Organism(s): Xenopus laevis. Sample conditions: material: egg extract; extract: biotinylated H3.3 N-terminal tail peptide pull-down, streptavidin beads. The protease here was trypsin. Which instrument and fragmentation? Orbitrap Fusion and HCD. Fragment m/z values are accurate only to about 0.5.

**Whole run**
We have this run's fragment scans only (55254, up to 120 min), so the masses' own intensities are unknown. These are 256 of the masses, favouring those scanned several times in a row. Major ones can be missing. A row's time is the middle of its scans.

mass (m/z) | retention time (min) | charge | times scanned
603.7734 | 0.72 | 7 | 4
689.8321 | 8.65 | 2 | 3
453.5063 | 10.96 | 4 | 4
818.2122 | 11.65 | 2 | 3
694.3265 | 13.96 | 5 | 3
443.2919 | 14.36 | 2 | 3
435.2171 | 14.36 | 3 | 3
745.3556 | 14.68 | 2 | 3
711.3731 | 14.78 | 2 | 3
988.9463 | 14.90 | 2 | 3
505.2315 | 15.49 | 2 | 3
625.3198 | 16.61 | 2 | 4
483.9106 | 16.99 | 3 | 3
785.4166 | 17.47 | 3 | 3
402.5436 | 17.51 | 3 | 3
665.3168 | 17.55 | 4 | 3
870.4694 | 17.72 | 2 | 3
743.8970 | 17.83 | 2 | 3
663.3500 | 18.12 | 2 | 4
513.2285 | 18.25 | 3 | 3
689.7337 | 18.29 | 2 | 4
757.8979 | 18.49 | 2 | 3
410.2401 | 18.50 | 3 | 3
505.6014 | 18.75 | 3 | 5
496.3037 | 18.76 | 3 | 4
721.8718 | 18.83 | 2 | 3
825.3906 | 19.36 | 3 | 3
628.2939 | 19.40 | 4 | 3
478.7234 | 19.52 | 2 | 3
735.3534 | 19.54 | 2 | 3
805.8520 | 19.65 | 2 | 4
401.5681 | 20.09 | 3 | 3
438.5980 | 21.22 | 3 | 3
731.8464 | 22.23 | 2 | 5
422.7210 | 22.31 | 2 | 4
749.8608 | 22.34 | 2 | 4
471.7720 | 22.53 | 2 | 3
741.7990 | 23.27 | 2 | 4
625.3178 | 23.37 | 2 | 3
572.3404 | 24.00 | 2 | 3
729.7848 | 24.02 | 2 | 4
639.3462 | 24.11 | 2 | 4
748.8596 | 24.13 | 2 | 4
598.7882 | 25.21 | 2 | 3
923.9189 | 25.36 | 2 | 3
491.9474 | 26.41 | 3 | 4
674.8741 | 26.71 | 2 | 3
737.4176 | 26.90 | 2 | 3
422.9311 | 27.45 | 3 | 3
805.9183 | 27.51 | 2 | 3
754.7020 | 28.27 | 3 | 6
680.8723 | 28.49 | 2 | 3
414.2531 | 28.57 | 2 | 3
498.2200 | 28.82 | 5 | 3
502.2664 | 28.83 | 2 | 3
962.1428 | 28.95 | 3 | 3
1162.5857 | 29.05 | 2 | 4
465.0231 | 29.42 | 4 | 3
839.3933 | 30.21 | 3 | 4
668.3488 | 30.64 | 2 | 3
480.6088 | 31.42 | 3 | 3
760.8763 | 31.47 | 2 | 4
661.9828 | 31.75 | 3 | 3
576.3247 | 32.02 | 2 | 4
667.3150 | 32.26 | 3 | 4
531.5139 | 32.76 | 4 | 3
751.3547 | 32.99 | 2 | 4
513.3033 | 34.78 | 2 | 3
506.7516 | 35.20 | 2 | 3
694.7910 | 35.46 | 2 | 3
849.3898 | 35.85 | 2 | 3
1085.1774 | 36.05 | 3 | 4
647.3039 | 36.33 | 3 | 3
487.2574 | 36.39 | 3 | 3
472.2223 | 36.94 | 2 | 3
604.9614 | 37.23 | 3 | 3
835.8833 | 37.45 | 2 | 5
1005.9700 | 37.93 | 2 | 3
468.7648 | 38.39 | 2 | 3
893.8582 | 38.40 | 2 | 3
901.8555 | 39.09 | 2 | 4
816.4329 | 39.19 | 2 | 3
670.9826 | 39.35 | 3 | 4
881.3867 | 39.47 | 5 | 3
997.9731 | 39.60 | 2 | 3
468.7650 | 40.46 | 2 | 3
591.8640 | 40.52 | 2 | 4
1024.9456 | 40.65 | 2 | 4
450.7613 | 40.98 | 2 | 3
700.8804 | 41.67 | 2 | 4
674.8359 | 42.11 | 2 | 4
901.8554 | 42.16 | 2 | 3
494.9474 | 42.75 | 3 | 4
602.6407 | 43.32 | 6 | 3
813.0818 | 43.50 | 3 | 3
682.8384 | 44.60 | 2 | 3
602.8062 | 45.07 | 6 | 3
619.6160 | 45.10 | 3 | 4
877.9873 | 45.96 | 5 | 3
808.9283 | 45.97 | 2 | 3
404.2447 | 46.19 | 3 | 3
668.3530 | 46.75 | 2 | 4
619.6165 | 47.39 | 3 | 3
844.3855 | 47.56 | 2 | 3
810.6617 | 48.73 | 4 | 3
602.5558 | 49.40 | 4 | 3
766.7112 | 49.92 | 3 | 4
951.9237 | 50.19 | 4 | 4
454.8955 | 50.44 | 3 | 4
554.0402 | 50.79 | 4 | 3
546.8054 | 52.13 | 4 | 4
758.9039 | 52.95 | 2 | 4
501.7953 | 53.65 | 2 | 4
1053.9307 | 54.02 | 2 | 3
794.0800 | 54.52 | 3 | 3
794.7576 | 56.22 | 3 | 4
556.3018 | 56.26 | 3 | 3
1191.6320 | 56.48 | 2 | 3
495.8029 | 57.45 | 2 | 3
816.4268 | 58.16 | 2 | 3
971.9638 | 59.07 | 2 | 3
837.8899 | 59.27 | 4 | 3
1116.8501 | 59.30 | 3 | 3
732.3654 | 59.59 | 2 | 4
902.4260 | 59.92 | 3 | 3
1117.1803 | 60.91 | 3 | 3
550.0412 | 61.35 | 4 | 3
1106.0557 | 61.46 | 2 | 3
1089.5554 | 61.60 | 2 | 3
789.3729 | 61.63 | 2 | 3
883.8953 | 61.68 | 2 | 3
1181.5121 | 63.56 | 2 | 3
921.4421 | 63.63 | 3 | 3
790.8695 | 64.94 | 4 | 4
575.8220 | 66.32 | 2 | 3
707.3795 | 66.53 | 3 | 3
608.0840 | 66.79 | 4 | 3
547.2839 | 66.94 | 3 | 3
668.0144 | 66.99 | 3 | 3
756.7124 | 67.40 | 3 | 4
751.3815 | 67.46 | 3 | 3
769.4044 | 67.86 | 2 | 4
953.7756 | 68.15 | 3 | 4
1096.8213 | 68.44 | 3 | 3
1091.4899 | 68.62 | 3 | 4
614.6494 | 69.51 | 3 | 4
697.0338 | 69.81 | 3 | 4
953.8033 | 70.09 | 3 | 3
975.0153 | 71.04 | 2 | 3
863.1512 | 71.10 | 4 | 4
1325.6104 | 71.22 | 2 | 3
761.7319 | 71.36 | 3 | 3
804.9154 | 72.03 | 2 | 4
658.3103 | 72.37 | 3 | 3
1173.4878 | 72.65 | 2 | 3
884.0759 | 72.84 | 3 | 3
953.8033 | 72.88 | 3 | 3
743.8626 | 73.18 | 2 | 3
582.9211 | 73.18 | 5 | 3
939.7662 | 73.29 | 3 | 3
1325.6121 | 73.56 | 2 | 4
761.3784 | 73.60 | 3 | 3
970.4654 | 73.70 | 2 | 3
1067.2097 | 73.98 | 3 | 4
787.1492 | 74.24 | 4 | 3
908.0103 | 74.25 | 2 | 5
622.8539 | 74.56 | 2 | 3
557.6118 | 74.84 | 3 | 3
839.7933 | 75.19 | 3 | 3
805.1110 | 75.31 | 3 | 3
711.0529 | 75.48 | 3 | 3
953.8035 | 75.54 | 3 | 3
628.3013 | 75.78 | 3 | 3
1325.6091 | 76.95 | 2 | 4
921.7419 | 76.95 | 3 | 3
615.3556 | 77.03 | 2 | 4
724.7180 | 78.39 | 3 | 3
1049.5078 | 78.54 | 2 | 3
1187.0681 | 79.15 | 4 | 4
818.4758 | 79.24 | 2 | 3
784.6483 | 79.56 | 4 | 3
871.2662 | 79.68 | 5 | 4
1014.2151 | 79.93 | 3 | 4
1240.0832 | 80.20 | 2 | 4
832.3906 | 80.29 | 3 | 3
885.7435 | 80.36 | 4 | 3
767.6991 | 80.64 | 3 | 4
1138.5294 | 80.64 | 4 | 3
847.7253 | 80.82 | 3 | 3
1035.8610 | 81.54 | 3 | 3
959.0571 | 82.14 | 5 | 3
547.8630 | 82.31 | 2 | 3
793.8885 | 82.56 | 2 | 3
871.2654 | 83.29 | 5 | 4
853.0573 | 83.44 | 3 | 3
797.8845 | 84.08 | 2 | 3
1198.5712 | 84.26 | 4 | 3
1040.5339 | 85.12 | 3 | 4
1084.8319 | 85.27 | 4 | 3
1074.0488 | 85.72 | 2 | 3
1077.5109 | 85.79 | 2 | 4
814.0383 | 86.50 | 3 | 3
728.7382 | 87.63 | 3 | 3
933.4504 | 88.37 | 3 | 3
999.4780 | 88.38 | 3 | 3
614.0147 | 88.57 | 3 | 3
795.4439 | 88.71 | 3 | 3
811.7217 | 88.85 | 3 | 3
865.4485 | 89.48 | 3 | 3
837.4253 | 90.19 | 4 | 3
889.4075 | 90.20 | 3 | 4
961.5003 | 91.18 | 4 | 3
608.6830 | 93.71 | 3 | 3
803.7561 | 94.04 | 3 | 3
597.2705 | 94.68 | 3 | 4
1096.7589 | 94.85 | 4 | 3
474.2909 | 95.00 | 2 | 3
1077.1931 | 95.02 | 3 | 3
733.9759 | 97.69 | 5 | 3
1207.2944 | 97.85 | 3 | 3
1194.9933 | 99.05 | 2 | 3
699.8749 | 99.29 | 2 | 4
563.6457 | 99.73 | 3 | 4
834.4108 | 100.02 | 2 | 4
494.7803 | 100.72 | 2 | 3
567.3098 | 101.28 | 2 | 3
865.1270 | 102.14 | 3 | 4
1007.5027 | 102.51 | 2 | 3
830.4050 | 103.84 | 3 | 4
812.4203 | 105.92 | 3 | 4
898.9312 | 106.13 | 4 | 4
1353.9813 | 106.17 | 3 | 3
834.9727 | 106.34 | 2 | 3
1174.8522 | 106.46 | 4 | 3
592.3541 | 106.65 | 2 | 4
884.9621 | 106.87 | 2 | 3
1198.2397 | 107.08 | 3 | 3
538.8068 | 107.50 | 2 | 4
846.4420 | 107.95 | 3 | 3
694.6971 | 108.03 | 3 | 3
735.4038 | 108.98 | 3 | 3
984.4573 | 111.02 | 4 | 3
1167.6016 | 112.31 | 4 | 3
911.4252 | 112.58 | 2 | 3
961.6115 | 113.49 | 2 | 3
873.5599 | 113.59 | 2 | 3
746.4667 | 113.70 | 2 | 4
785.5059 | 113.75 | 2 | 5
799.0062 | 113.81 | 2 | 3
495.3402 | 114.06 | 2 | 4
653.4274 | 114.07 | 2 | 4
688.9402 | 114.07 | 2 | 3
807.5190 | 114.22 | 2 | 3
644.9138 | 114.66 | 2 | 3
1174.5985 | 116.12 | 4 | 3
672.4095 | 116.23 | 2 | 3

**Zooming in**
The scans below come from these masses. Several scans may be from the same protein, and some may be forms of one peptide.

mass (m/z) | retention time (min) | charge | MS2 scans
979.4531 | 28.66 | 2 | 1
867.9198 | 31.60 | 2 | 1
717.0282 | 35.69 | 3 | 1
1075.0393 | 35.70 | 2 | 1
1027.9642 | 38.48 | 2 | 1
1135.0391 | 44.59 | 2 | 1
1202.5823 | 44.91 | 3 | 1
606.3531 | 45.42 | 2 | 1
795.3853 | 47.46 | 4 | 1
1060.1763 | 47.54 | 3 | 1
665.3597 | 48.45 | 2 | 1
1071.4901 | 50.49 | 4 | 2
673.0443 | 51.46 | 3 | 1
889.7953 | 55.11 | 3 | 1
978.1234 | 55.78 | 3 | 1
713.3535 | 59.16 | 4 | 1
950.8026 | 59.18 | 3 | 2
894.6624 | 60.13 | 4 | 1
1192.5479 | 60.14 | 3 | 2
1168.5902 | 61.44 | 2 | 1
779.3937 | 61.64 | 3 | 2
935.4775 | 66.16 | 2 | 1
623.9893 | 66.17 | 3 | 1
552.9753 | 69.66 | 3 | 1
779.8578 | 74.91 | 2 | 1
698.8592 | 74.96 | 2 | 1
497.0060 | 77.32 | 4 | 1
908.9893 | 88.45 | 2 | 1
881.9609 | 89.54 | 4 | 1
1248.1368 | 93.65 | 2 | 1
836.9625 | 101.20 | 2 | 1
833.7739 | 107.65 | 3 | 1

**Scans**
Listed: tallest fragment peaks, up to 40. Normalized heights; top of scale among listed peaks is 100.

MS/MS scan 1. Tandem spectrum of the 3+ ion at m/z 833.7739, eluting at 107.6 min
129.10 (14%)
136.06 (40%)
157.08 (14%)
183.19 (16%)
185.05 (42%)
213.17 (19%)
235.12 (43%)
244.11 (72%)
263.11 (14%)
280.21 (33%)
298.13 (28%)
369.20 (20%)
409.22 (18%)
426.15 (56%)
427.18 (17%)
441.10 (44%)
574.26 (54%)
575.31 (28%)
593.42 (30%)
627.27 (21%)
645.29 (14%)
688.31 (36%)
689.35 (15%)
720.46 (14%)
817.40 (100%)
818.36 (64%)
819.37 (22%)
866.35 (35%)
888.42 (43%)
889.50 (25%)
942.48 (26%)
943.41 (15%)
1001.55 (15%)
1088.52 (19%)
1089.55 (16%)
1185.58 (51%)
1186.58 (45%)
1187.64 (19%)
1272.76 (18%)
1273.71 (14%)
Peak annotations:
244.11  y2 +PK
720.46  y6
817.40  y7 +P
409.22  y7^2
888.42  y8 +A
1001.55  y9 +L
1088.52  y10 +S
1185.58  y11 +P
593.42  y11^2
1272.76  y12 +S
263.11  b2 +VY
688.31  b6
129.10  y1-H2O
235.12  a2
136.06  Imm-Y
689.35  b6 isotope
818.36  y7 isotope
889.50  y8 isotope
1089.55  y10 isotope
1186.58  y11 isotope
1273.71  y12 isotope
Assignment: VYPSLQPDIDVSPSLAPLFTDPK - strong

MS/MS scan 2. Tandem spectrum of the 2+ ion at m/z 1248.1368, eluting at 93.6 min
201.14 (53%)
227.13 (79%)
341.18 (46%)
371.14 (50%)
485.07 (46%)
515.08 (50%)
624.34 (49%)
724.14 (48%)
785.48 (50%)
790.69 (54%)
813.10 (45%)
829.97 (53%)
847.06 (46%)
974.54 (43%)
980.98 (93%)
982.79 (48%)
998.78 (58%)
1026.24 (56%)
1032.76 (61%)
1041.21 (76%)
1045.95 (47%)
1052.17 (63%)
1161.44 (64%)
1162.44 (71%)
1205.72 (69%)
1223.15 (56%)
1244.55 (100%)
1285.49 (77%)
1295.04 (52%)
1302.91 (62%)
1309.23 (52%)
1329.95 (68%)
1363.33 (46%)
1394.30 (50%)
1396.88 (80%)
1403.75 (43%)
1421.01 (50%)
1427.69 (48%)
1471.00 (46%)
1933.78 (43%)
Peak annotations: nothing assigned
Assignment: unidentified

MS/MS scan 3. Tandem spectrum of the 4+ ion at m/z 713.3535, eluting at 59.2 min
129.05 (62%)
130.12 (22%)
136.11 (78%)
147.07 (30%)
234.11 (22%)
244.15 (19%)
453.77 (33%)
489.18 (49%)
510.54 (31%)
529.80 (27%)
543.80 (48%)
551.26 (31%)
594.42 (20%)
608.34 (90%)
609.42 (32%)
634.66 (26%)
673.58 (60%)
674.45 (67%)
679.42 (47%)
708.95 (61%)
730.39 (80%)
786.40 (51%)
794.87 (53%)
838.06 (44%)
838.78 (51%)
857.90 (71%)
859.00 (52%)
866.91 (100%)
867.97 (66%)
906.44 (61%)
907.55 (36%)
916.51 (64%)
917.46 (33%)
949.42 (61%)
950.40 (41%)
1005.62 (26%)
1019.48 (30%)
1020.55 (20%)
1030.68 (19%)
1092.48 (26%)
Peak annotations:
147.07  y1 +K
234.11  y2 +S
551.26  y5 +DTT
679.42  y6 +K
906.44  y8 +NL
453.77  y8^2
1019.48  y9 +I
510.54  y9^2
634.66  y17^3
786.40  b7
949.42  b8 +Y
543.80  b9^2 +H
608.34  b10^2 +E
730.39  b12^2 +MI
794.87  b13^2 +E
838.78  b14^2 +S
866.91  b15^2 +G
916.51  b16^2 +V
708.95  prec-H2O^4
136.11  Imm-Y
907.55  y8 isotope
950.40  b8 isotope
1020.55  y9 isotope
Assignment: TREGNDLYHEMIESGVINLKDTTSK - very strong

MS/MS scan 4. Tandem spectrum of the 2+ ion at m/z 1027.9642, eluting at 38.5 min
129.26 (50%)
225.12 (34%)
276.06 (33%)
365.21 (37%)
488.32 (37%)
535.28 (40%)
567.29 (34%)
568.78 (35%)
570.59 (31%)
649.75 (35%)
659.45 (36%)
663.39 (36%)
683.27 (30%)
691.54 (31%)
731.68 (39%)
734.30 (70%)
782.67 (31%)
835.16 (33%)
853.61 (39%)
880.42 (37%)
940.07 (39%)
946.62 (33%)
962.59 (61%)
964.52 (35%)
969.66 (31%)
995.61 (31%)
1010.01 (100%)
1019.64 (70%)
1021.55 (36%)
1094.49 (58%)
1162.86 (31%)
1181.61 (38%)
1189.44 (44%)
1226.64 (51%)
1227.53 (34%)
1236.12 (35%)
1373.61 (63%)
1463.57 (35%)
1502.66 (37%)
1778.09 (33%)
Peak annotations:
663.39  y5
734.30  y6 +A
1226.64  y10
1373.61  y11 +F
1502.66  y12 +E
365.21  b3 +INH
535.28  b5-H2O
1227.53  y10 isotope
Assignment: INHSTEFFTEDAPYNNR - strong

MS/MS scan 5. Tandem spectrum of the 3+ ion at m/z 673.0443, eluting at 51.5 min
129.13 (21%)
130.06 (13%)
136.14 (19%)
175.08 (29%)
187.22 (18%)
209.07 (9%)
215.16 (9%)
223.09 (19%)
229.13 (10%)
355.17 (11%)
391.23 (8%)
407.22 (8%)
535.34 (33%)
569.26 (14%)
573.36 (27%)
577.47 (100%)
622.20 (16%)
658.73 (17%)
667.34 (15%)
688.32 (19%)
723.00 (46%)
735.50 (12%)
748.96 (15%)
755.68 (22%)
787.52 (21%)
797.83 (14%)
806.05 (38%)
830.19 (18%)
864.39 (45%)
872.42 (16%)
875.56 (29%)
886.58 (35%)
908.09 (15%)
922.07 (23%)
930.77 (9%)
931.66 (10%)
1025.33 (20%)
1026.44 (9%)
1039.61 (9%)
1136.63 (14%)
Peak annotations:
175.08  y1 +R
573.36  y5
688.32  y6 +D
787.52  y7 +V
577.47  y10^2 +PLR
755.68  y13^2 +NIE
806.05  y14^2 +T
407.22  b3 +SYR
622.20  b5 +TN
864.39  b7 +IE
723.00  b12^2
830.19  b14^2 +TL
886.58  b15^2 +I
922.07  b16^2 +A
229.13  y2-NH3
1039.61  y9-NH3
1136.63  y10-NH3
223.09  a2
667.34  prec-H2O^3
136.14  Imm-Y
Assignment: SYRTNIEPLRVDTLIAR - very strong

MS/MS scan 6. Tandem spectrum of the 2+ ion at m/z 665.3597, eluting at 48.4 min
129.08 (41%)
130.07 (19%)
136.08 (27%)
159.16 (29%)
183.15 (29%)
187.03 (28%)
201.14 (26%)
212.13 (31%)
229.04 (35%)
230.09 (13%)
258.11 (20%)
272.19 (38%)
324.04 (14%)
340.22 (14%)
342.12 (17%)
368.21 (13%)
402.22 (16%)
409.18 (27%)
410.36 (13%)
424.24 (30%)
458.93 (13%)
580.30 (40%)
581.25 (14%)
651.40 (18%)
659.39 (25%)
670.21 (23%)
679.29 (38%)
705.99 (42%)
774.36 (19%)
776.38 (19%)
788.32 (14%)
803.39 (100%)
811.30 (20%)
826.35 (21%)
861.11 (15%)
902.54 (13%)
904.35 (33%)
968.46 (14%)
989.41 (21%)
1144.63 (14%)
Peak annotations:
402.22  y3 +NLR
788.32  y7
187.03  b2 +SV
258.11  b3 +A
159.16  a2
Assignment: SVAGGGLDTIGNLR - strong

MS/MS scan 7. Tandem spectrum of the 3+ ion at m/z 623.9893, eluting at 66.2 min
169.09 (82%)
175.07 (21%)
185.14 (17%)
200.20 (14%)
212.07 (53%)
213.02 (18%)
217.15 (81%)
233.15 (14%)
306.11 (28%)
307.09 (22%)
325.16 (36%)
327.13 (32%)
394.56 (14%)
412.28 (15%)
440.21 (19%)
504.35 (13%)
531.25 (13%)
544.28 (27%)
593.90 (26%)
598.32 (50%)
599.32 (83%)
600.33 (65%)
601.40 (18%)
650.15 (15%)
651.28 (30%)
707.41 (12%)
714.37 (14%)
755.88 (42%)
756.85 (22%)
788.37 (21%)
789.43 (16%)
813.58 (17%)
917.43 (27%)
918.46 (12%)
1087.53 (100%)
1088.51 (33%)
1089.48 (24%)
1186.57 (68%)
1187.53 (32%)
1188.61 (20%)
Peak annotations:
175.07  y1 +R
651.28  y5
788.37  y6 +H
917.43  y7 +E
1087.53  y9 +GL
544.28  y9^2
1186.57  y10 +V
593.90  y10^2
650.15  y11^2 +I
707.41  y12^2 +N
755.88  y13^2 +P
504.35  y13^3
813.58  y14^2 +D
217.15  a2
918.46  y7 isotope
1088.51  y9 isotope
1187.53  y10 isotope
Assignment: IMDPNIVGLEHYEIAR - very strong

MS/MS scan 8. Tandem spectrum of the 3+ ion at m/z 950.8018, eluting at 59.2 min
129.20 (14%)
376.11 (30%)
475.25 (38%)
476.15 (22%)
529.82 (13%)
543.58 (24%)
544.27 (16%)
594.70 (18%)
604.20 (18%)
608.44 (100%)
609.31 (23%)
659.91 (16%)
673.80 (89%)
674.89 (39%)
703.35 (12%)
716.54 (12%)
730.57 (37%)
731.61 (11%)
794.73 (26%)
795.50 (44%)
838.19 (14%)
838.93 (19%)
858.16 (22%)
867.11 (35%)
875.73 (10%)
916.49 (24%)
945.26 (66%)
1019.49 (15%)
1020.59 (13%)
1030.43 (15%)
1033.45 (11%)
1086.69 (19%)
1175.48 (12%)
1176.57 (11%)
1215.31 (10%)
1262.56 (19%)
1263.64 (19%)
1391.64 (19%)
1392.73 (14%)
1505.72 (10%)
The same neutral mass as scan 3, in a different charge state and at about the same time. The peaks in common include that scan's b9^2, b10^2, b12^2, b13^2, b15^2, b16^2 and y9.
Peak annotations:
1019.49  y9
1175.48  y11 +GV
1262.56  y12 +S
1391.64  y13 +E
1033.45  y18^2
475.25  b8^2
543.58  b9^2 +H
1215.31  b10 +E
608.44  b10^2
673.80  b11^2 +M
730.57  b12^2 +I
794.73  b13^2 +E
838.19  b14^2 +S
867.11  b15^2 +G
916.49  b16^2 +V
1030.43  b18^2 +IN
1086.69  b19^2 +L
858.16  b15-H2O^2 or b15-NH3^2
1020.59  y9 isotope
1392.73  y13 isotope
Assignment: TREGNDLYHEMIESGVINLKDTTSK - very strong

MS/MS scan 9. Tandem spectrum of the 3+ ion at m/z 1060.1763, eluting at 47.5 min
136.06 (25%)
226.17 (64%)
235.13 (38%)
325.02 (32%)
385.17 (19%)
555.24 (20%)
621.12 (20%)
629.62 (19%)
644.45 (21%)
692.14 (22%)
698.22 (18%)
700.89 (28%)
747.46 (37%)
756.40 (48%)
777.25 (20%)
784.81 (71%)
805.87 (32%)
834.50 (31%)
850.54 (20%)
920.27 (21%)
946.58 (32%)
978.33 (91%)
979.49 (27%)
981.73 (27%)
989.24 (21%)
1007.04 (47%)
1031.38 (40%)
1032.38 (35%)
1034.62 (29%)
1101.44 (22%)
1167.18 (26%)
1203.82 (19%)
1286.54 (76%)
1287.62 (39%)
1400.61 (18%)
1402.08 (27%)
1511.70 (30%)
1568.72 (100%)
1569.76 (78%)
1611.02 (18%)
Peak annotations:
385.17  y3 +THK
555.24  y5 +GI
1400.61  y12
700.89  y12^2
1568.72  y14 +PA
784.81  y14^2
834.50  y15^2 +V
1101.44  y20^2
777.25  y21^3 +Q
1402.08  y25^2
850.54  b8
978.33  b9 +Q
1286.54  b12 +PPN
1511.70  b14 +PQ
756.40  b14^2
805.87  b15^2 +V
747.46  b14-H2O^2
989.24  b19-NH3^2
235.13  a2
136.06  Imm-Y
979.49  b9 isotope
1287.62  b12 isotope
1569.76  y14 isotope
Assignment: YVGGSDRDQPPNPQVPASQCNQWVGITHK - strong

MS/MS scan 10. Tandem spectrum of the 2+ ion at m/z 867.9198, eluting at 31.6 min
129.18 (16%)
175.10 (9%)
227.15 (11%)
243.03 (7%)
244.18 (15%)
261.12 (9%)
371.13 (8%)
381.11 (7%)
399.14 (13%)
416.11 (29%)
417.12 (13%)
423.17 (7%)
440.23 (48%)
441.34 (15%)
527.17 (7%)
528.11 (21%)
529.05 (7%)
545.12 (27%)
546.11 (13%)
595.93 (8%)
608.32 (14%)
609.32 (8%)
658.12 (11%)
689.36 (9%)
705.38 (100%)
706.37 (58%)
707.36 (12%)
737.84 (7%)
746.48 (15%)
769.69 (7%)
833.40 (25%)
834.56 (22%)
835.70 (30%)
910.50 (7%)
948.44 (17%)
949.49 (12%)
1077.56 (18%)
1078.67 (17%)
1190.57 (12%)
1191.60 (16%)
Peak annotations:
175.10  y1 +R
440.23  y4 +PPA
608.32  y6 +PA
705.38  y7 +P
833.40  y8 +K
948.44  y9 +D
1077.56  y10 +E
1190.57  y11 +L
595.93  y11^2
689.36  y13^2 +GE
416.11  b4
545.12  b5 +E
658.12  b6 +L
423.17  y4-NH3
227.15  b2-H2O
399.14  b4-NH3
527.17  b5-H2O
528.11  b5-NH3
441.34  y4 isotope
529.05  b5-NH3 isotope
546.11  b5 isotope
706.37  y7 isotope
949.49  y9 isotope
Assignment: (ac)-SDNGELEDKPPAPPAR - very strong

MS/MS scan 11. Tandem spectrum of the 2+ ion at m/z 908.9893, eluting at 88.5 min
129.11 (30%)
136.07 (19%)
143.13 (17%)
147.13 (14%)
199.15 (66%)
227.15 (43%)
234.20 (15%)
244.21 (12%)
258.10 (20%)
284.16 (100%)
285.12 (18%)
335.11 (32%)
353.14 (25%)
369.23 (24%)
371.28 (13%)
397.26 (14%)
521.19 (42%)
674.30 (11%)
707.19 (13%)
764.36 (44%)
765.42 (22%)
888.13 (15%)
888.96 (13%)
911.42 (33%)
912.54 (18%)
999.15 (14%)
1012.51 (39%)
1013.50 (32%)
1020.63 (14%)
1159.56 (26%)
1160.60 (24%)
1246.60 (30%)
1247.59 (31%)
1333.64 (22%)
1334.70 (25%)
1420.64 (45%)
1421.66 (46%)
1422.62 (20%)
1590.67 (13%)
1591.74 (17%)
Peak annotations:
147.13  y1 +K
234.20  y2 +S
335.11  y3 +T
521.19  y5 +SV
707.19  y7 +SV
764.36  y8 +G
911.42  y9 +F
1012.51  y10 +T
1159.56  y11 +F
1246.60  y12 +S
1333.64  y13 +S
1420.64  y14 +S
1590.67  y16 +GL
227.15  b2 +IL
284.16  b3 +G
397.26  b4 +L
129.11  y1-H2O
199.15  a2
369.23  a4
765.42  y8 isotope
912.54  y9 isotope
1013.50  y10 isotope
1421.66  y14 isotope
Assignment: ILGLSSSFTFGSVSVTSK - very strong

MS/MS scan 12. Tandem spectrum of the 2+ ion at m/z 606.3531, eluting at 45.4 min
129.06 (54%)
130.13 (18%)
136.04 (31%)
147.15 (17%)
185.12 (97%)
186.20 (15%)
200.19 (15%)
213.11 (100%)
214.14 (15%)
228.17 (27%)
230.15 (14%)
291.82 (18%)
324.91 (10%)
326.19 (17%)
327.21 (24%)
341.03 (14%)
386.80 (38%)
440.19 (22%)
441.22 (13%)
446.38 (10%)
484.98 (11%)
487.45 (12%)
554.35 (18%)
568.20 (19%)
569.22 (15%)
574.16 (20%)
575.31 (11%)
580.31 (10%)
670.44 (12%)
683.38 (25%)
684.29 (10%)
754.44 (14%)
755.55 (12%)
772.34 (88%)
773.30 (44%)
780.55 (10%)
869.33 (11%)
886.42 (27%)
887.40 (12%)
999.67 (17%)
Peak annotations:
574.16  y5
772.34  y7 +PT
386.80  y7^2
886.42  y8 +N
213.11  b2 +VL
326.19  b3 +L
440.19  b4 +N
185.12  a2
773.30  y7 isotope
887.40  y8 isotope
Assignment: VLLNPTKLQDA - very strong

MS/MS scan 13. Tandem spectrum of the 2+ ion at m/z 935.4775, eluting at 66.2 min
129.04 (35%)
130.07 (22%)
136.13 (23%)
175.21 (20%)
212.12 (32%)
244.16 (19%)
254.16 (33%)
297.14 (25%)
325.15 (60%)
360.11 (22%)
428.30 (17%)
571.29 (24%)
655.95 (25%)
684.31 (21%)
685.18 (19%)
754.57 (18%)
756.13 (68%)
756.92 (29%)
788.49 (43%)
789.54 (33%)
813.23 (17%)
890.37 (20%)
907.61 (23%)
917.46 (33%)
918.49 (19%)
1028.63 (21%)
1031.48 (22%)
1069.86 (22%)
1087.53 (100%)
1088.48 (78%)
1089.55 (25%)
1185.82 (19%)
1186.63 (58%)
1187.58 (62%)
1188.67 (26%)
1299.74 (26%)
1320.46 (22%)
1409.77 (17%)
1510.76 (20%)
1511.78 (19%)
The same neutral mass as scan 7, at another charge and at about the same time. Shared peaks include that scan's y1, y6, y7, y9, y10 and y13^2.
Peak annotations:
175.21  y1 +R
788.49  y6
917.46  y7 +E
1087.53  y9 +GL
1186.63  y10 +V
1299.74  y11 +I
1510.76  y13 +PN
756.13  y13^2
360.11  b3 +IMD
571.29  b5 +PN
684.31  b6 +I
136.13  Imm-Y
918.49  y7 isotope
1088.48  y9 isotope
Assignment: IMDPNIVGLEHYEIAR - very strong

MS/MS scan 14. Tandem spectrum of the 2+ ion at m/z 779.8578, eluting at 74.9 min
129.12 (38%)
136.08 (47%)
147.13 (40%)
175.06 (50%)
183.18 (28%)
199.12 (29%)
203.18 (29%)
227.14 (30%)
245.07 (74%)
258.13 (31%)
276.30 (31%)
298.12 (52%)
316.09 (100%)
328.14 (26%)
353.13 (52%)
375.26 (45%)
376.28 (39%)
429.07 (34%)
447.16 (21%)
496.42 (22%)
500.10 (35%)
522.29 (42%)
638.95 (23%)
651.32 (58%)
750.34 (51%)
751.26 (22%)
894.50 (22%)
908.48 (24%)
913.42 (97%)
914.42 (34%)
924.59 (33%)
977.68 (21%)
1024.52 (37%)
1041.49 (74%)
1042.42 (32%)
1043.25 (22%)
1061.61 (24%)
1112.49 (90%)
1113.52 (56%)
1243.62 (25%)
Peak annotations:
147.13  y1 +K
276.30  y2 +E
375.26  y3 +V
522.29  y4 +F
651.32  y5 +E
750.34  y6 +V
913.42  y7 +Y
1041.49  y8 +Q
1112.49  y9 +A
1243.62  y10 +M
245.07  b2 +ED
316.09  b3 +A
447.16  b4 +M
908.48  b8
129.12  y1-H2O
227.14  b2-H2O
298.12  b3-H2O
429.07  b4-H2O
500.10  b5-H2O
136.08  Imm-Y
751.26  y6 isotope
914.42  y7 isotope
1042.42  y8 isotope
1113.52  y9 isotope
Assignment: EDAMAQYVEFVEK - very strong

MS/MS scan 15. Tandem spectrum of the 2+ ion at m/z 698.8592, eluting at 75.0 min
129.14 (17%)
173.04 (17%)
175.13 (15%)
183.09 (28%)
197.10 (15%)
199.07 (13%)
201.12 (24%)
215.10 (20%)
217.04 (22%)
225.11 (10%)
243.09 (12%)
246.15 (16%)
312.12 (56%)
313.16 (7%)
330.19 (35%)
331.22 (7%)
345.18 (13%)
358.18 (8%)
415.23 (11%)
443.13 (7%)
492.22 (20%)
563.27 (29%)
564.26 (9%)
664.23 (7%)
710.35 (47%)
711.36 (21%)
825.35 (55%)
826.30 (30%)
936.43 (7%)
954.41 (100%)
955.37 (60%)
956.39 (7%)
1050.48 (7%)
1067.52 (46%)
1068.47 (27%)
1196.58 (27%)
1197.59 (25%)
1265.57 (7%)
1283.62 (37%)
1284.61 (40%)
Peak annotations:
175.13  y1 +R
246.15  y2 +A
345.18  y3 +V
492.22  y4 +F
563.27  y5 +A
710.35  y6 +F
825.35  y7 +D
954.41  y8 +E
1067.52  y9 +I
1196.58  y10 +E
1283.62  y11 +S
201.12  b2 +IS
330.19  b3 +E
443.13  b4 +I
936.43  y8-H2O
1050.48  y9-NH3
1265.57  y11-H2O
183.09  b2-H2O
312.12  b3-H2O
173.04  a2
415.23  a4
564.26  y5 isotope
711.36  y6 isotope
826.30  y7 isotope
955.37  y8 isotope
1068.47  y9 isotope
1197.59  y10 isotope
Assignment: ISEIEDFAFVAR - very strong

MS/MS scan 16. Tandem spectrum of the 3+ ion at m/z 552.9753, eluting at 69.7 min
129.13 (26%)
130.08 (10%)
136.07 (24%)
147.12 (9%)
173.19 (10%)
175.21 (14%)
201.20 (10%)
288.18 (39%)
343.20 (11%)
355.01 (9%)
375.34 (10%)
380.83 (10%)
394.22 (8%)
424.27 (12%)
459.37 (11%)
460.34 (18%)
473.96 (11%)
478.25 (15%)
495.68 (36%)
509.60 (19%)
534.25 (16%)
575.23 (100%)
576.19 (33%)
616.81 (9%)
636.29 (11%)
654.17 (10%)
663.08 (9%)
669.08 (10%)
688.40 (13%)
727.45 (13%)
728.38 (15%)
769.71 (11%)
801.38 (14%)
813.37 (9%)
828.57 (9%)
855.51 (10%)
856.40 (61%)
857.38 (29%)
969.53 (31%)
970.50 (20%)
Peak annotations:
175.21  y1 +R
375.34  y3 +LS
478.25  y4 +C
575.23  y5 +P
288.18  y5^2
688.40  y6 +L
801.38  y7 +I
727.45  b6
856.40  b7 +E
969.53  b8 +I
576.19  y5 isotope
857.38  b7 isotope
970.50  b8 isotope
Assignment: QRLTVEEILPCLSR - very strong

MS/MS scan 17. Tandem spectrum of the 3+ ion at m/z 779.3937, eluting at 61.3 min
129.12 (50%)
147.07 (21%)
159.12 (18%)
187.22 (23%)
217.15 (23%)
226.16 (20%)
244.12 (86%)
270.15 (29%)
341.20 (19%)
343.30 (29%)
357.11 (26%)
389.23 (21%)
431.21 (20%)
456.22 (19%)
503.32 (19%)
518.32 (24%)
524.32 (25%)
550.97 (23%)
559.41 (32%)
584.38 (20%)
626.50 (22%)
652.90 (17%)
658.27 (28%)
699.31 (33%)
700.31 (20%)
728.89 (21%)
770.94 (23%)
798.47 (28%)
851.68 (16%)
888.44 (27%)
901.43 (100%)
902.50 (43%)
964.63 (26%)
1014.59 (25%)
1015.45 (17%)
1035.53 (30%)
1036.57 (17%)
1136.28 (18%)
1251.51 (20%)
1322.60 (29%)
Peak annotations:
147.07  y1 +K
244.12  y2 +P
343.30  y3 +V
584.38  y5 +IQ
699.31  y6 +D
798.47  y7 +V
901.43  y8 +C
1014.59  y9 +I
187.22  b2 +VS
1035.53  b9
518.32  b9^2
1251.51  b11 +TD
626.50  b11^2
1322.60  b12 +A
129.12  y1-H2O
226.16  y2-H2O
270.15  b3-H2O
658.27  b6-H2O
652.90  b12-H2O^2
159.12  a2
902.50  y8 isotope
1015.45  y9 isotope
1036.57  b9 isotope
Assignment: VSTPYKEETTDAICVDIQVPK - very strong

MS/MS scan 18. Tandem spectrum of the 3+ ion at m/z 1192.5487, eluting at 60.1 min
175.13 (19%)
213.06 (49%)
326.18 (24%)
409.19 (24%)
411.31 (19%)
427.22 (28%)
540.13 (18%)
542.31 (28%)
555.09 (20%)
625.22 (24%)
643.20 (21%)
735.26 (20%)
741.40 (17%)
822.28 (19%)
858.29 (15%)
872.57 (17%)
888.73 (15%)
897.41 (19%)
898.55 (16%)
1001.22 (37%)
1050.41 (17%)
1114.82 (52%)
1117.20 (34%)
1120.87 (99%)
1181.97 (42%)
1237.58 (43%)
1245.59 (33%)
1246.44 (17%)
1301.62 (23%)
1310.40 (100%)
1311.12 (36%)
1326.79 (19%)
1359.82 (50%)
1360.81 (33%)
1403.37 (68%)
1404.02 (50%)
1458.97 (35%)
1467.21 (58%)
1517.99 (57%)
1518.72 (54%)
Peak annotations:
175.13  y1 +R
411.31  y3 +VH
540.13  y4 +E
897.41  y7 +EEV
1326.79  y11
735.26  y13^2 +AA
822.28  y15^2 +SS
1001.22  y19^2
1117.20  y21^2 +TM
1181.97  y22^2 +E
1245.59  y23^2 +Q
1310.40  y24^2 +E
1359.82  y25^2 +V
1403.37  y26^2 +S
1467.21  y27^2 +Q
1517.99  y28^2 +T
1120.87  y31^3 +PDL
542.31  b5
643.20  b6 +T
858.29  b8 +QS
1518.72  b29^2
625.22  b6-H2O
Assignment: TDPDLTQSVEQETMGTAESSAASDKVEEVEVHR - very strong

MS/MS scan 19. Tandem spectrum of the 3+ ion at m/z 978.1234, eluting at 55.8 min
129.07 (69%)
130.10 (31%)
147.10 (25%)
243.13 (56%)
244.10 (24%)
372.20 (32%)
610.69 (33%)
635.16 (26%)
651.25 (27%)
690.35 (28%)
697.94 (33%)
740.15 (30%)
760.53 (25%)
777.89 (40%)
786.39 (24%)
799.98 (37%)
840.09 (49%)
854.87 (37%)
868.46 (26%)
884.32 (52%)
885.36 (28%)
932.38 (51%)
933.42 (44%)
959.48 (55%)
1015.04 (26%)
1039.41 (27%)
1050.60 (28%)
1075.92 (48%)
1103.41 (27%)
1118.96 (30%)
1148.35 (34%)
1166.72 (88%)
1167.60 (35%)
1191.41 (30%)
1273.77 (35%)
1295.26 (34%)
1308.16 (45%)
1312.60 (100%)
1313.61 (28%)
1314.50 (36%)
Peak annotations:
147.10  y1 +K
740.15  y6
868.46  y7 +Q
1312.60  y11
777.89  y13^2 +NK
884.32  y15^2 +PD
243.13  b2 +LE
372.20  b3 +E
651.25  b17^3
129.07  y1-H2O
1050.60  y9-H2O
1313.61  y11 isotope
Assignment: LEEMGFKDTDPDNKPFSLQETYEAK - strong

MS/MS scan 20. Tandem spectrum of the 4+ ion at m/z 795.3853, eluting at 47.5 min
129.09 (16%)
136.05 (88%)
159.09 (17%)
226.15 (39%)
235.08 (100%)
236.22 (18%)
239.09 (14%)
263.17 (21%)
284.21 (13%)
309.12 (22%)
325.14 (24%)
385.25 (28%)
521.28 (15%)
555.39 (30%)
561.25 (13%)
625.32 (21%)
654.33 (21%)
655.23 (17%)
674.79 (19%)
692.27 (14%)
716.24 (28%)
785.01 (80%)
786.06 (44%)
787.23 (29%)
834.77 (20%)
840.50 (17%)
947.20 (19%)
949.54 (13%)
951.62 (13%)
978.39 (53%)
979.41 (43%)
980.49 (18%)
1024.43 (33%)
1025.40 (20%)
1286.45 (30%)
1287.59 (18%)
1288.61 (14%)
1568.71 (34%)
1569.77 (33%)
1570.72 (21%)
The same neutral mass as scan 9, in a different charge state and at about the same time. The peaks in common include scan 9's b9, b12, y3, y5, y14, y14^2 and y15^2.
Peak annotations:
284.21  y2 +HK
385.25  y3 +T
555.39  y5 +GI
654.33  y6 +V
840.50  y7 +W
1568.71  y14
785.01  y14^2
834.77  y15^2 +V
947.20  y17^2 +PQ
263.17  b2 +YV
978.39  b9
1286.45  b12 +PPN
692.27  b13^2 +P
129.09  y1-H2O
951.62  y8-NH3
561.25  b6-H2O
235.08  a2
136.05  Imm-Y
159.09  Imm-W
1287.59  b12 isotope
1569.77  y14 isotope
Assignment: YVGGSDRDQPPNPQVPASQCNQWVGITHK - strong

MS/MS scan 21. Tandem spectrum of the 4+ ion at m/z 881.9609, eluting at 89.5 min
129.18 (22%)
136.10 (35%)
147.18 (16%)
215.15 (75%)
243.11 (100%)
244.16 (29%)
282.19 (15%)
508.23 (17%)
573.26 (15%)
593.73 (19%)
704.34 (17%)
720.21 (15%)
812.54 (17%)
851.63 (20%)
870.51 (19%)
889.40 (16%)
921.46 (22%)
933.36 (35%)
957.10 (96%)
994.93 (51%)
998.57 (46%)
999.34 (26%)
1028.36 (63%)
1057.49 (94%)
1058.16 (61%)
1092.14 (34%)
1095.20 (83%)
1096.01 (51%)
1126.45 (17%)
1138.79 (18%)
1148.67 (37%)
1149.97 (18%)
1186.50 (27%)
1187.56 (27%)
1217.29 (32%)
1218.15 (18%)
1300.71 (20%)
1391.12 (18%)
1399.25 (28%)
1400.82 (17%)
Peak annotations:
147.18  y1 +K
921.46  y17^2
1092.14  y20^2 +EVN
1148.67  y21^2 +L
1217.29  y22^2 +H
1399.25  y25^2 +SNY
933.36  y25^3
957.10  y26^3 +A
994.93  y27^3 +I
1057.49  y29^3 +ST
1095.20  y30^3 +I
243.11  b2 +IE
129.18  y1-H2O
215.15  a2
1028.36  b19^2 or y28^3
136.10  Imm-Y
Assignment: IEISTIASNYHLEVNPSDAGNSDRVVIQELLK - strong

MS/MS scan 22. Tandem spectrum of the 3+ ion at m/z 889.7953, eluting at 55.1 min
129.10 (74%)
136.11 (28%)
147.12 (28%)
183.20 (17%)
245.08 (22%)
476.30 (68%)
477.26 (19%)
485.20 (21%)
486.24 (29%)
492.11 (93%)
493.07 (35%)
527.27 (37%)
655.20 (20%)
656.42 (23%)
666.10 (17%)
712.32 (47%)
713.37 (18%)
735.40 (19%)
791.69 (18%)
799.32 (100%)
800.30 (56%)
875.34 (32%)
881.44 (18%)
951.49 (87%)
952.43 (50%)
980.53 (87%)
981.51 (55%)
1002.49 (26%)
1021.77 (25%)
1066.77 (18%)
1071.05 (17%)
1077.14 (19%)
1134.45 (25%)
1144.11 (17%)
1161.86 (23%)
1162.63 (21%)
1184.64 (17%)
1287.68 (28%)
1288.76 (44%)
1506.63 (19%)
Peak annotations:
147.12  y1 +K
527.27  y5
951.49  y9
476.30  y9^2
1161.86  y11 +PI
485.20  b4
712.32  b7 +AGV
875.34  b8 +Y
1506.63  b13
1071.05  b19^2
129.10  y1-H2O
136.11  Imm-Y
713.37  b7 isotope
952.43  y9 isotope
Assignment: HYALAGVYEEEDEPIPAQKPGILK - strong

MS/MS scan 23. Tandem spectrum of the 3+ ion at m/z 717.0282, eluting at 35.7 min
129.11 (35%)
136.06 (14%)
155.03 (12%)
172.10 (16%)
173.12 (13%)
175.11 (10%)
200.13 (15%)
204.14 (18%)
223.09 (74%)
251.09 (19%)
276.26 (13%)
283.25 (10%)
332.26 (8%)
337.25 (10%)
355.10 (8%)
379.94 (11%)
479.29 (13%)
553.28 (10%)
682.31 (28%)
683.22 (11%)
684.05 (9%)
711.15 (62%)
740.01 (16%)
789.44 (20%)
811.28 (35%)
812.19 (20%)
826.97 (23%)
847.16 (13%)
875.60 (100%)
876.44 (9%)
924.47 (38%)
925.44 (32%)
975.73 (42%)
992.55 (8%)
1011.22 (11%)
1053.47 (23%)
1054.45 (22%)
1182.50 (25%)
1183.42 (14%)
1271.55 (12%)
Peak annotations:
204.14  y2 +GK
332.26  y3 +K
479.29  y4 +F
992.55  y9
740.01  y13^2
789.44  y14^2 +V
847.16  y15^2 +D
875.60  y16^2 +G
924.47  y17^2 +V
975.73  y18^2 +T
1011.22  y19^2 +A
200.13  b2 +QA
129.11  y1-H2O
283.25  b3-H2O
826.97  b16-H2O^2
172.10  a2
711.15  prec-H2O^3
Assignment: QATVGDVNTDRPGMLDFKGK - very strong

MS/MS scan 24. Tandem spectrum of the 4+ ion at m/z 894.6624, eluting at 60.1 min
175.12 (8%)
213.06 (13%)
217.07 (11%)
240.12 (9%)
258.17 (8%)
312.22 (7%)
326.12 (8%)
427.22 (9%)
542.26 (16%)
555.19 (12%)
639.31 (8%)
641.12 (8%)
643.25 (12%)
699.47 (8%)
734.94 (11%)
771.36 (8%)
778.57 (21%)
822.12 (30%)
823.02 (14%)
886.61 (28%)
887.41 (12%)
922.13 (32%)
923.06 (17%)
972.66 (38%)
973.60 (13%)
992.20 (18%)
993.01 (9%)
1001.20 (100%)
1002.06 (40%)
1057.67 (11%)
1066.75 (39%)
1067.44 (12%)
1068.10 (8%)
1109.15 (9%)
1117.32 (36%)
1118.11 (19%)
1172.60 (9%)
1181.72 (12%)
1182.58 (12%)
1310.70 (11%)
Same neutral mass as scan 18, at another charge and at about the same time. Shared peaks include that scan's b5, b6, y1, y13^2, y15^2, y19^2, y21^2 and y22^2.
Peak annotations:
175.12  y1 +R
312.22  y2 +H
639.31  y5 +VEV
699.47  y12^2
734.94  y13^2 +A
778.57  y14^2 +S
822.12  y15^2 +S
886.61  y16^2 +E
922.13  y17^2 +A
972.66  y18^2 +T
1001.20  y19^2 +G
1066.75  y20^2 +M
1117.32  y21^2 +T
1181.72  y22^2 +E
217.07  b2 +TD
542.26  b5 +PDL
643.25  b6 +T
771.36  b7 +Q
992.20  y19-H2O^2
1057.67  y20-H2O^2
1172.60  y22-H2O^2
Assignment: TDPDLTQSVEQETMGTAESSAASDKVEEVEVHR - very strong

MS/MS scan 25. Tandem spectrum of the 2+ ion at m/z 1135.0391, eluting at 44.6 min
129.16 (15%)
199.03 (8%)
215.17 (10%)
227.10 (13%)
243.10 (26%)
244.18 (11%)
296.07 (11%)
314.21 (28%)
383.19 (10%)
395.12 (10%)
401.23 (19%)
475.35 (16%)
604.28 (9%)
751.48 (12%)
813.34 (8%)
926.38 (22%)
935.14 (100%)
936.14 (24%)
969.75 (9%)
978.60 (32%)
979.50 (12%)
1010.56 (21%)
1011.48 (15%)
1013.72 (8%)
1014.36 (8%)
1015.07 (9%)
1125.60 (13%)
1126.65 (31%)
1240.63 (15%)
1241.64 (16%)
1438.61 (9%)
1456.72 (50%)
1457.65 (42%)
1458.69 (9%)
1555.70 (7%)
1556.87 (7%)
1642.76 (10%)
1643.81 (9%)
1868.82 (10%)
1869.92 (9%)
Peak annotations:
475.35  y4
604.28  y5 +E
751.48  y6 +F
1010.56  y9 +TGT
1125.60  y10 +D
1240.63  y11 +D
1456.72  y13 +SE
1555.70  y14 +V
1642.76  y15 +S
1868.82  y17 +PE
935.14  y17^2
978.60  y18^2 +S
1014.36  y19^2 +A
243.10  b2 +LE
314.21  b3 +A
401.23  b4 +S
813.34  b8
129.16  y1-H2O
1438.61  y13-H2O
296.07  b3-H2O
383.19  b4-H2O
1241.64  b12-H2O
215.17  a2
1457.65  y13 isotope
1556.87  y14 isotope
1643.81  y15 isotope
1869.92  y17 isotope
Assignment: LEASPESVSEDDTGTFESLKK - very strong

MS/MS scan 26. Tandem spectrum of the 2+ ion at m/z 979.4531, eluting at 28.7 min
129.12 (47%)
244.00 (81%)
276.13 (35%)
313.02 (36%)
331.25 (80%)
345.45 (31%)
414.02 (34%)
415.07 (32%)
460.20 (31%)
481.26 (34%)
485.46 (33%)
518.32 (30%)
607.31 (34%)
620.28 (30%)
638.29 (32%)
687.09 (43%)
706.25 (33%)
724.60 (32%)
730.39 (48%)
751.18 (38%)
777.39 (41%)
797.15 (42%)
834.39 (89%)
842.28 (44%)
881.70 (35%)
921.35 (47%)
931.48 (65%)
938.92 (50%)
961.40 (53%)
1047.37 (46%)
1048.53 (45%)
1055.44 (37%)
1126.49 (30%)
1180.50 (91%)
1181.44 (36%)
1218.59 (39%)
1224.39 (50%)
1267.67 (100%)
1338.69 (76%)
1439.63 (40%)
Peak annotations:
331.25  y3 +PSK
777.39  y7
834.39  y8 +G
921.35  y9 +S
1180.50  y12 +GTT
1267.67  y13 +S
1338.69  y14 +A
1439.63  y15 +T
244.00  b2 +DQ
620.28  b6
129.12  y1-H2O
313.02  b3-H2O
414.02  b4-H2O
Assignment: DQSTSTASGTTSGPTTFPSK - strong

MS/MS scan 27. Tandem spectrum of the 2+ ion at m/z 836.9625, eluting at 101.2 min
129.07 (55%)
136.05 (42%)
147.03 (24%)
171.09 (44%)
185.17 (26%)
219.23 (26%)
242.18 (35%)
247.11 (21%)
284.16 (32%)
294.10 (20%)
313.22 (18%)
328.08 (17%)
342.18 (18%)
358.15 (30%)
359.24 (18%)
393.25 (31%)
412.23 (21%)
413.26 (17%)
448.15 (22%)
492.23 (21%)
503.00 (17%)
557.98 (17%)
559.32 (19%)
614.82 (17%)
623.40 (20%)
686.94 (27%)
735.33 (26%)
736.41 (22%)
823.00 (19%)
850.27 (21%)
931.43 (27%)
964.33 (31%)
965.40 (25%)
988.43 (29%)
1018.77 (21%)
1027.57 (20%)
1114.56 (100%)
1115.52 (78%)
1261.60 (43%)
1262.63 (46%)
Peak annotations:
147.03  y1 +K
448.15  y4 +DSV
1114.56  y10
557.98  y10^2
1261.60  y11 +F
171.09  b2 +VA
284.16  b3 +L
412.23  b4 +Q
559.32  b5 +F
129.07  y1-H2O
1115.52  y10 isotope
Assignment: VALQFPDDLLLDSVK - strong

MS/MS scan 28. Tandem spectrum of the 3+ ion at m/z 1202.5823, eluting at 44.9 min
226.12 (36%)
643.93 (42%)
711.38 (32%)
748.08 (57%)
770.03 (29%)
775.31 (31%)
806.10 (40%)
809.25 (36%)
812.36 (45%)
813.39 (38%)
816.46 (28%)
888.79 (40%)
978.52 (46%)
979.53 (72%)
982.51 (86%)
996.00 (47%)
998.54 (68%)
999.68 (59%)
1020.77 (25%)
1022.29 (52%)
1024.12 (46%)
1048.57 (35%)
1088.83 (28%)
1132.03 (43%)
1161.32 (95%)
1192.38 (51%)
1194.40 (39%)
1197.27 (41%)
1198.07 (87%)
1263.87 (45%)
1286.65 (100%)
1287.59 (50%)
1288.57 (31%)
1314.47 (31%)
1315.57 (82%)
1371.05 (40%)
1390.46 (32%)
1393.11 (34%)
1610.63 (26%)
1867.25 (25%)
Against scan 20, this peptide measures about 427.21 Da heavier. Recurring here: that scan's b9 and b12. Shifted by that mass, divided by the ion's charge: that scan's y2 to 711.38 (y6 here), y3 to 812.36 (y7 here), y5 to 982.51 (y9 here), y14^2 to 998.54 (y18^2 here).
Peak annotations:
711.38  y6
812.36  y7 +T
982.51  y9 +GI
998.54  y18^2
1314.47  y24^2
978.52  b9
1286.65  b12 +PPN
643.93  b12^2
1610.63  b15 +PQV
806.10  b15^2
1287.59  b12 isotope
Assignment: YVGGSDRDQPPNPQVPASQCNQWVGITHKDVGR - weak

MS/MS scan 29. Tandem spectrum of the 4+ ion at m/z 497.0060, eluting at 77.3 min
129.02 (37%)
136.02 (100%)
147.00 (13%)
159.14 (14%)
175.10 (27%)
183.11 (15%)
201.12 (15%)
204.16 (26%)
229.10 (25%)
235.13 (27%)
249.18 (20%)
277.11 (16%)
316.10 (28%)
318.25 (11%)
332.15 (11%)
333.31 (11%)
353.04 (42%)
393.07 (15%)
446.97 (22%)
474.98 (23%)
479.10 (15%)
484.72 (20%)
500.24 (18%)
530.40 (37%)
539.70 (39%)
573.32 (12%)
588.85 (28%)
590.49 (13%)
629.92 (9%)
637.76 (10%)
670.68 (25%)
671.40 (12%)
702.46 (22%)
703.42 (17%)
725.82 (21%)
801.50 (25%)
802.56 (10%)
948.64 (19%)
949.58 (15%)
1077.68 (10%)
Relative to scan 14, this peptide measures about 426.29 Da heavier. Recurring here: that scan's b3 and y1. Moved by the same mass: that scan's y2 to 702.46 (y6 here), y3 to 801.50 (y7 here), y4 to 948.64 (y8 here), y5 to 1077.68 (y9 here).
Peak annotations:
147.00  y1 +K
204.16  y2 +G
332.15  y3 +K
573.32  y5 +KL
702.46  y6 +E
801.50  y7 +V
948.64  y8 +F
474.98  y8^2
1077.68  y9 +E
539.70  y9^2
588.85  y10^2 +V
393.07  y10^3
670.68  y11^2 +Y
316.10  b3 +EDA
129.02  y1-H2O
530.40  y9-H2O^2
500.24  b5-H2O
136.02  Imm-Y
802.56  y7 isotope
Assignment: EDAMAQYVEFVEKLKGK - very strong

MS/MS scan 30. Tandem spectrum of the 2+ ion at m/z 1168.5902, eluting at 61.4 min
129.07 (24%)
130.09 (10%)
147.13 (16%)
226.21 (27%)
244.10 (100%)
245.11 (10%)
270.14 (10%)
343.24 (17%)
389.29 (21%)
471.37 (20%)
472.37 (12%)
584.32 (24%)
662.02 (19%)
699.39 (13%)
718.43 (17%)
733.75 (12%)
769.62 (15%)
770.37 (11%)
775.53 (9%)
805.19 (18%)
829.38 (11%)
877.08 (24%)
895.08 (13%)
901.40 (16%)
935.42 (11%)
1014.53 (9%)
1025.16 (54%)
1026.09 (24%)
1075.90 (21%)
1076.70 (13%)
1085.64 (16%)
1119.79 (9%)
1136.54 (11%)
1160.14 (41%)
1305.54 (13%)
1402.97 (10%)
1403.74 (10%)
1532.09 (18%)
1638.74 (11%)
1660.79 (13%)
Same neutral mass as scan 17, at another charge and at about the same time. Shared peaks include scan 17's y1, y2, y3, y5, y6, y8 and y9.
Peak annotations:
147.13  y1 +K
244.10  y2 +P
343.24  y3 +V
471.37  y4 +Q
584.32  y5 +I
699.39  y6 +D
901.40  y8 +CV
1014.53  y9 +I
1085.64  y10 +A
1660.79  y15
895.08  y16^2 +K
1025.16  y18^2 +PY
1136.54  b10
662.02  b12^2 +DA
718.43  b13^2 +I
877.08  b16^2 +CVD
129.07  y1-H2O
226.21  y2-H2O
270.14  b3-H2O
1305.54  b12-NH3
Assignment: VSTPYKEETTDAICVDIQVPK - very strong

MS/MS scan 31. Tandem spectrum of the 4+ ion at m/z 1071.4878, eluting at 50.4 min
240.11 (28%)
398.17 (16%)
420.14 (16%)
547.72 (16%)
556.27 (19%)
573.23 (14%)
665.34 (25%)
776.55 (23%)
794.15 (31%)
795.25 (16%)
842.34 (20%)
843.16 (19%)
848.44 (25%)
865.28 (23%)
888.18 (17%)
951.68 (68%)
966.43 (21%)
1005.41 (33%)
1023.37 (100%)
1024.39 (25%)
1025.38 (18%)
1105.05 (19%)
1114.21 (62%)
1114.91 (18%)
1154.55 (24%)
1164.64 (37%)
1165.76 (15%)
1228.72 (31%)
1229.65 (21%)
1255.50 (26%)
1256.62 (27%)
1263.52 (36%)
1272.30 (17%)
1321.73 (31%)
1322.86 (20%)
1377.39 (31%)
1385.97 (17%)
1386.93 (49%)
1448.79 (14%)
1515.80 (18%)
Peak annotations:
420.14  y4
665.34  y7 +SSA
794.15  y8 +E
865.28  y9 +A
966.43  y10 +T
1023.37  y11 +G
1154.55  y12 +M
1255.50  y13 +T
888.18  b8
951.68  b17^2
1114.21  b20^2 +PDL
1164.64  b21^2 +T
1228.72  b22^2 +Q
1272.30  b23^2 +S
1321.73  b24^2 +V
1385.97  b25^2 +E
1005.41  y11-H2O
398.17  b4-H2O
1105.05  b20-H2O^2
848.44  b23^3 or y9-NH3
1263.52  b23-H2O^2 or b23-NH3^2
1377.39  y26^2 or b25-H2O^2
795.25  y8 isotope
1024.39  y11 isotope
Assignment: AQDTKETNLNTPESRTDPDLTQSVEQETMGTAESSAASDK - strong

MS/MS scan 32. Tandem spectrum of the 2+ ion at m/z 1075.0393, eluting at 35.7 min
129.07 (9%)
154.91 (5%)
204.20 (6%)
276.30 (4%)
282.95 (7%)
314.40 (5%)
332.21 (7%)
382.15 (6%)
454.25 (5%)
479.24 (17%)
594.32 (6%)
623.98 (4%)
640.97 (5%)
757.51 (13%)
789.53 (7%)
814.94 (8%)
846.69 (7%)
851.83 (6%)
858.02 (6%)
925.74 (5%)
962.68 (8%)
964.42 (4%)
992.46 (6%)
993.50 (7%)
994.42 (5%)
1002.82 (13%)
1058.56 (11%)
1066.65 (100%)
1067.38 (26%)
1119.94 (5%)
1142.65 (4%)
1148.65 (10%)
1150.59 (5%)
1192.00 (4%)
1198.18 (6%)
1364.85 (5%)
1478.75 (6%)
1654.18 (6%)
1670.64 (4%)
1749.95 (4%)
The same neutral mass as scan 23, in a different charge state and at about the same time. The peaks in common include that scan's y2, y3, y4, y9 and y14^2.
Peak annotations:
204.20  y2 +GK
332.21  y3 +K
479.24  y4 +F
594.32  y5 +D
992.46  y9
1148.65  y10 +R
1478.75  y13 +NTD
789.53  y14^2 +V
1749.95  y16 +GD
1670.64  b16
129.07  y1-H2O
382.15  b4-H2O
757.51  a8
Assignment: QATVGDVNTDRPGMLDFKGK - very strong

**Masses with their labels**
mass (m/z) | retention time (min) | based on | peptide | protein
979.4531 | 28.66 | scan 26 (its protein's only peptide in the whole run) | DQSTSTASGTTSGPTTFPSK | chchd6-a (rests on one peptide)
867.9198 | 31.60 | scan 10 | (ac)-SDNGELEDKPPAPPAR | pak2.L
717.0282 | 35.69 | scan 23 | QATVGDVNTDRPGMLDFKGK | dbi.L
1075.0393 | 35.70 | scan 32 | QATVGDVNTDRPGMLDFKGK | dbi.L
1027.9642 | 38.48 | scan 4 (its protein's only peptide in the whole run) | INHSTEFFTEDAPYNNR | gbe1.L (rests on one peptide)
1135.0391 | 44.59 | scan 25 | LEASPESVSEDDTGTFESLKK | hlcs.L
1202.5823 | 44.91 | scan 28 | YVGGSDRDQPPNPQVPASQCNQWVGITHKDVGR (uncertain) | LOC733268 protein (Q4V7H4), if the peptide is right
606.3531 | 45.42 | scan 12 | VLLNPTKLQDA | ciapin1
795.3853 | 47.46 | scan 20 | YVGGSDRDQPPNPQVPASQCNQWVGITHK | LOC733268 protein (Q4V7H4)
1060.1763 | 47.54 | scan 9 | YVGGSDRDQPPNPQVPASQCNQWVGITHK | LOC733268 protein (Q4V7H4)
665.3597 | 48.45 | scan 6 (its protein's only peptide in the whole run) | SVAGGGLDTIGNLR | dync2h1.L (rests on one peptide)
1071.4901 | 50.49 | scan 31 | AQDTKETNLNTPESRTDPDLTQSVEQETMGTAESSAASDK | hlcs.L
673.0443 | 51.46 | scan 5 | SYRTNIEPLRVDTLIAR | hlcs.L
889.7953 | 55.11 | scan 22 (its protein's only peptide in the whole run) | HYALAGVYEEEDEPIPAQKPGILK | Huntingtin-interacting protein 1-related protein (A0A974DUG8) (rests on one peptide)
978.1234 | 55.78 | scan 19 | LEEMGFKDTDPDNKPFSLQETYEAK | septin11.S
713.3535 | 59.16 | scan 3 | TREGNDLYHEMIESGVINLKDTTSK | atp5f1b.S
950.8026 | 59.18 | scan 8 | TREGNDLYHEMIESGVINLKDTTSK | atp5f1b.S
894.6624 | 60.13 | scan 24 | TDPDLTQSVEQETMGTAESSAASDKVEEVEVHR | hlcs.L
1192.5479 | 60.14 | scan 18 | TDPDLTQSVEQETMGTAESSAASDKVEEVEVHR | hlcs.L
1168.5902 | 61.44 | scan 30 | VSTPYKEETTDAICVDIQVPK | LOC733268 protein (Q4V7H4)
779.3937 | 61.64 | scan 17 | VSTPYKEETTDAICVDIQVPK | LOC733268 protein (Q4V7H4)
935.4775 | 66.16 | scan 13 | IMDPNIVGLEHYEIAR | a variant or close relative of atp5f1b.S
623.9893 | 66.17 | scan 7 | IMDPNIVGLEHYEIAR | a variant or close relative of atp5f1b.S
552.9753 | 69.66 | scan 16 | QRLTVEEILPCLSR | LOC733268 protein (Q4V7H4)
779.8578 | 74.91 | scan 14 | EDAMAQYVEFVEK | dbi.L
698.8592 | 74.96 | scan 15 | ISEIEDFAFVAR | erlin2-a
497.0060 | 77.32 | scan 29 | EDAMAQYVEFVEKLKGK | dbi.L
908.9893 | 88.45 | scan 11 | ILGLSSSFTFGSVSVTSK | hlcs.L
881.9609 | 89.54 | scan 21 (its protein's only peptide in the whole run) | IEISTIASNYHLEVNPSDAGNSDRVVIQELLK | rfc3.L (rests on one peptide)
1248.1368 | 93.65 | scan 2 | unassigned | -
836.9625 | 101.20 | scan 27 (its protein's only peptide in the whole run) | VALQFPDDLLLDSVK | dph2 (rests on one peptide)
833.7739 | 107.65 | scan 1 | VYPSLQPDIDVSPSLAPLFTDPK | hlcs.L

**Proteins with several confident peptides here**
- Scans 1, 5, 11, 18, 24, 25 and 31: 6 peptides of Biotin--protein ligase (hlcs.L, A0A1L8HCG6). These scans cover residues 184-231, 370-387, 463-483, 550-572 and 751-767 of its 853 residues.
- Scans 3, 7, 8 and 13: 2 peptides of ATP synthase subunit beta (atp5f1b.S, Q7ZWR6) or of its close relatives.
- Scans 9, 16, 17, 20 and 30: 3 peptides of LOC733268 protein (LOC733268, Q4V7H4). These scans cover residues 84-97, 131-151 and 198-226 of its 276 residues. Scan 28 may belong here too.
- Scans 14, 23, 29 and 32: 3 peptides of Acyl-CoA-binding domain-containing protein 5 (dbi.L, A1A638). These scans cover residues 63-82 and 97-113 of its 116 residues.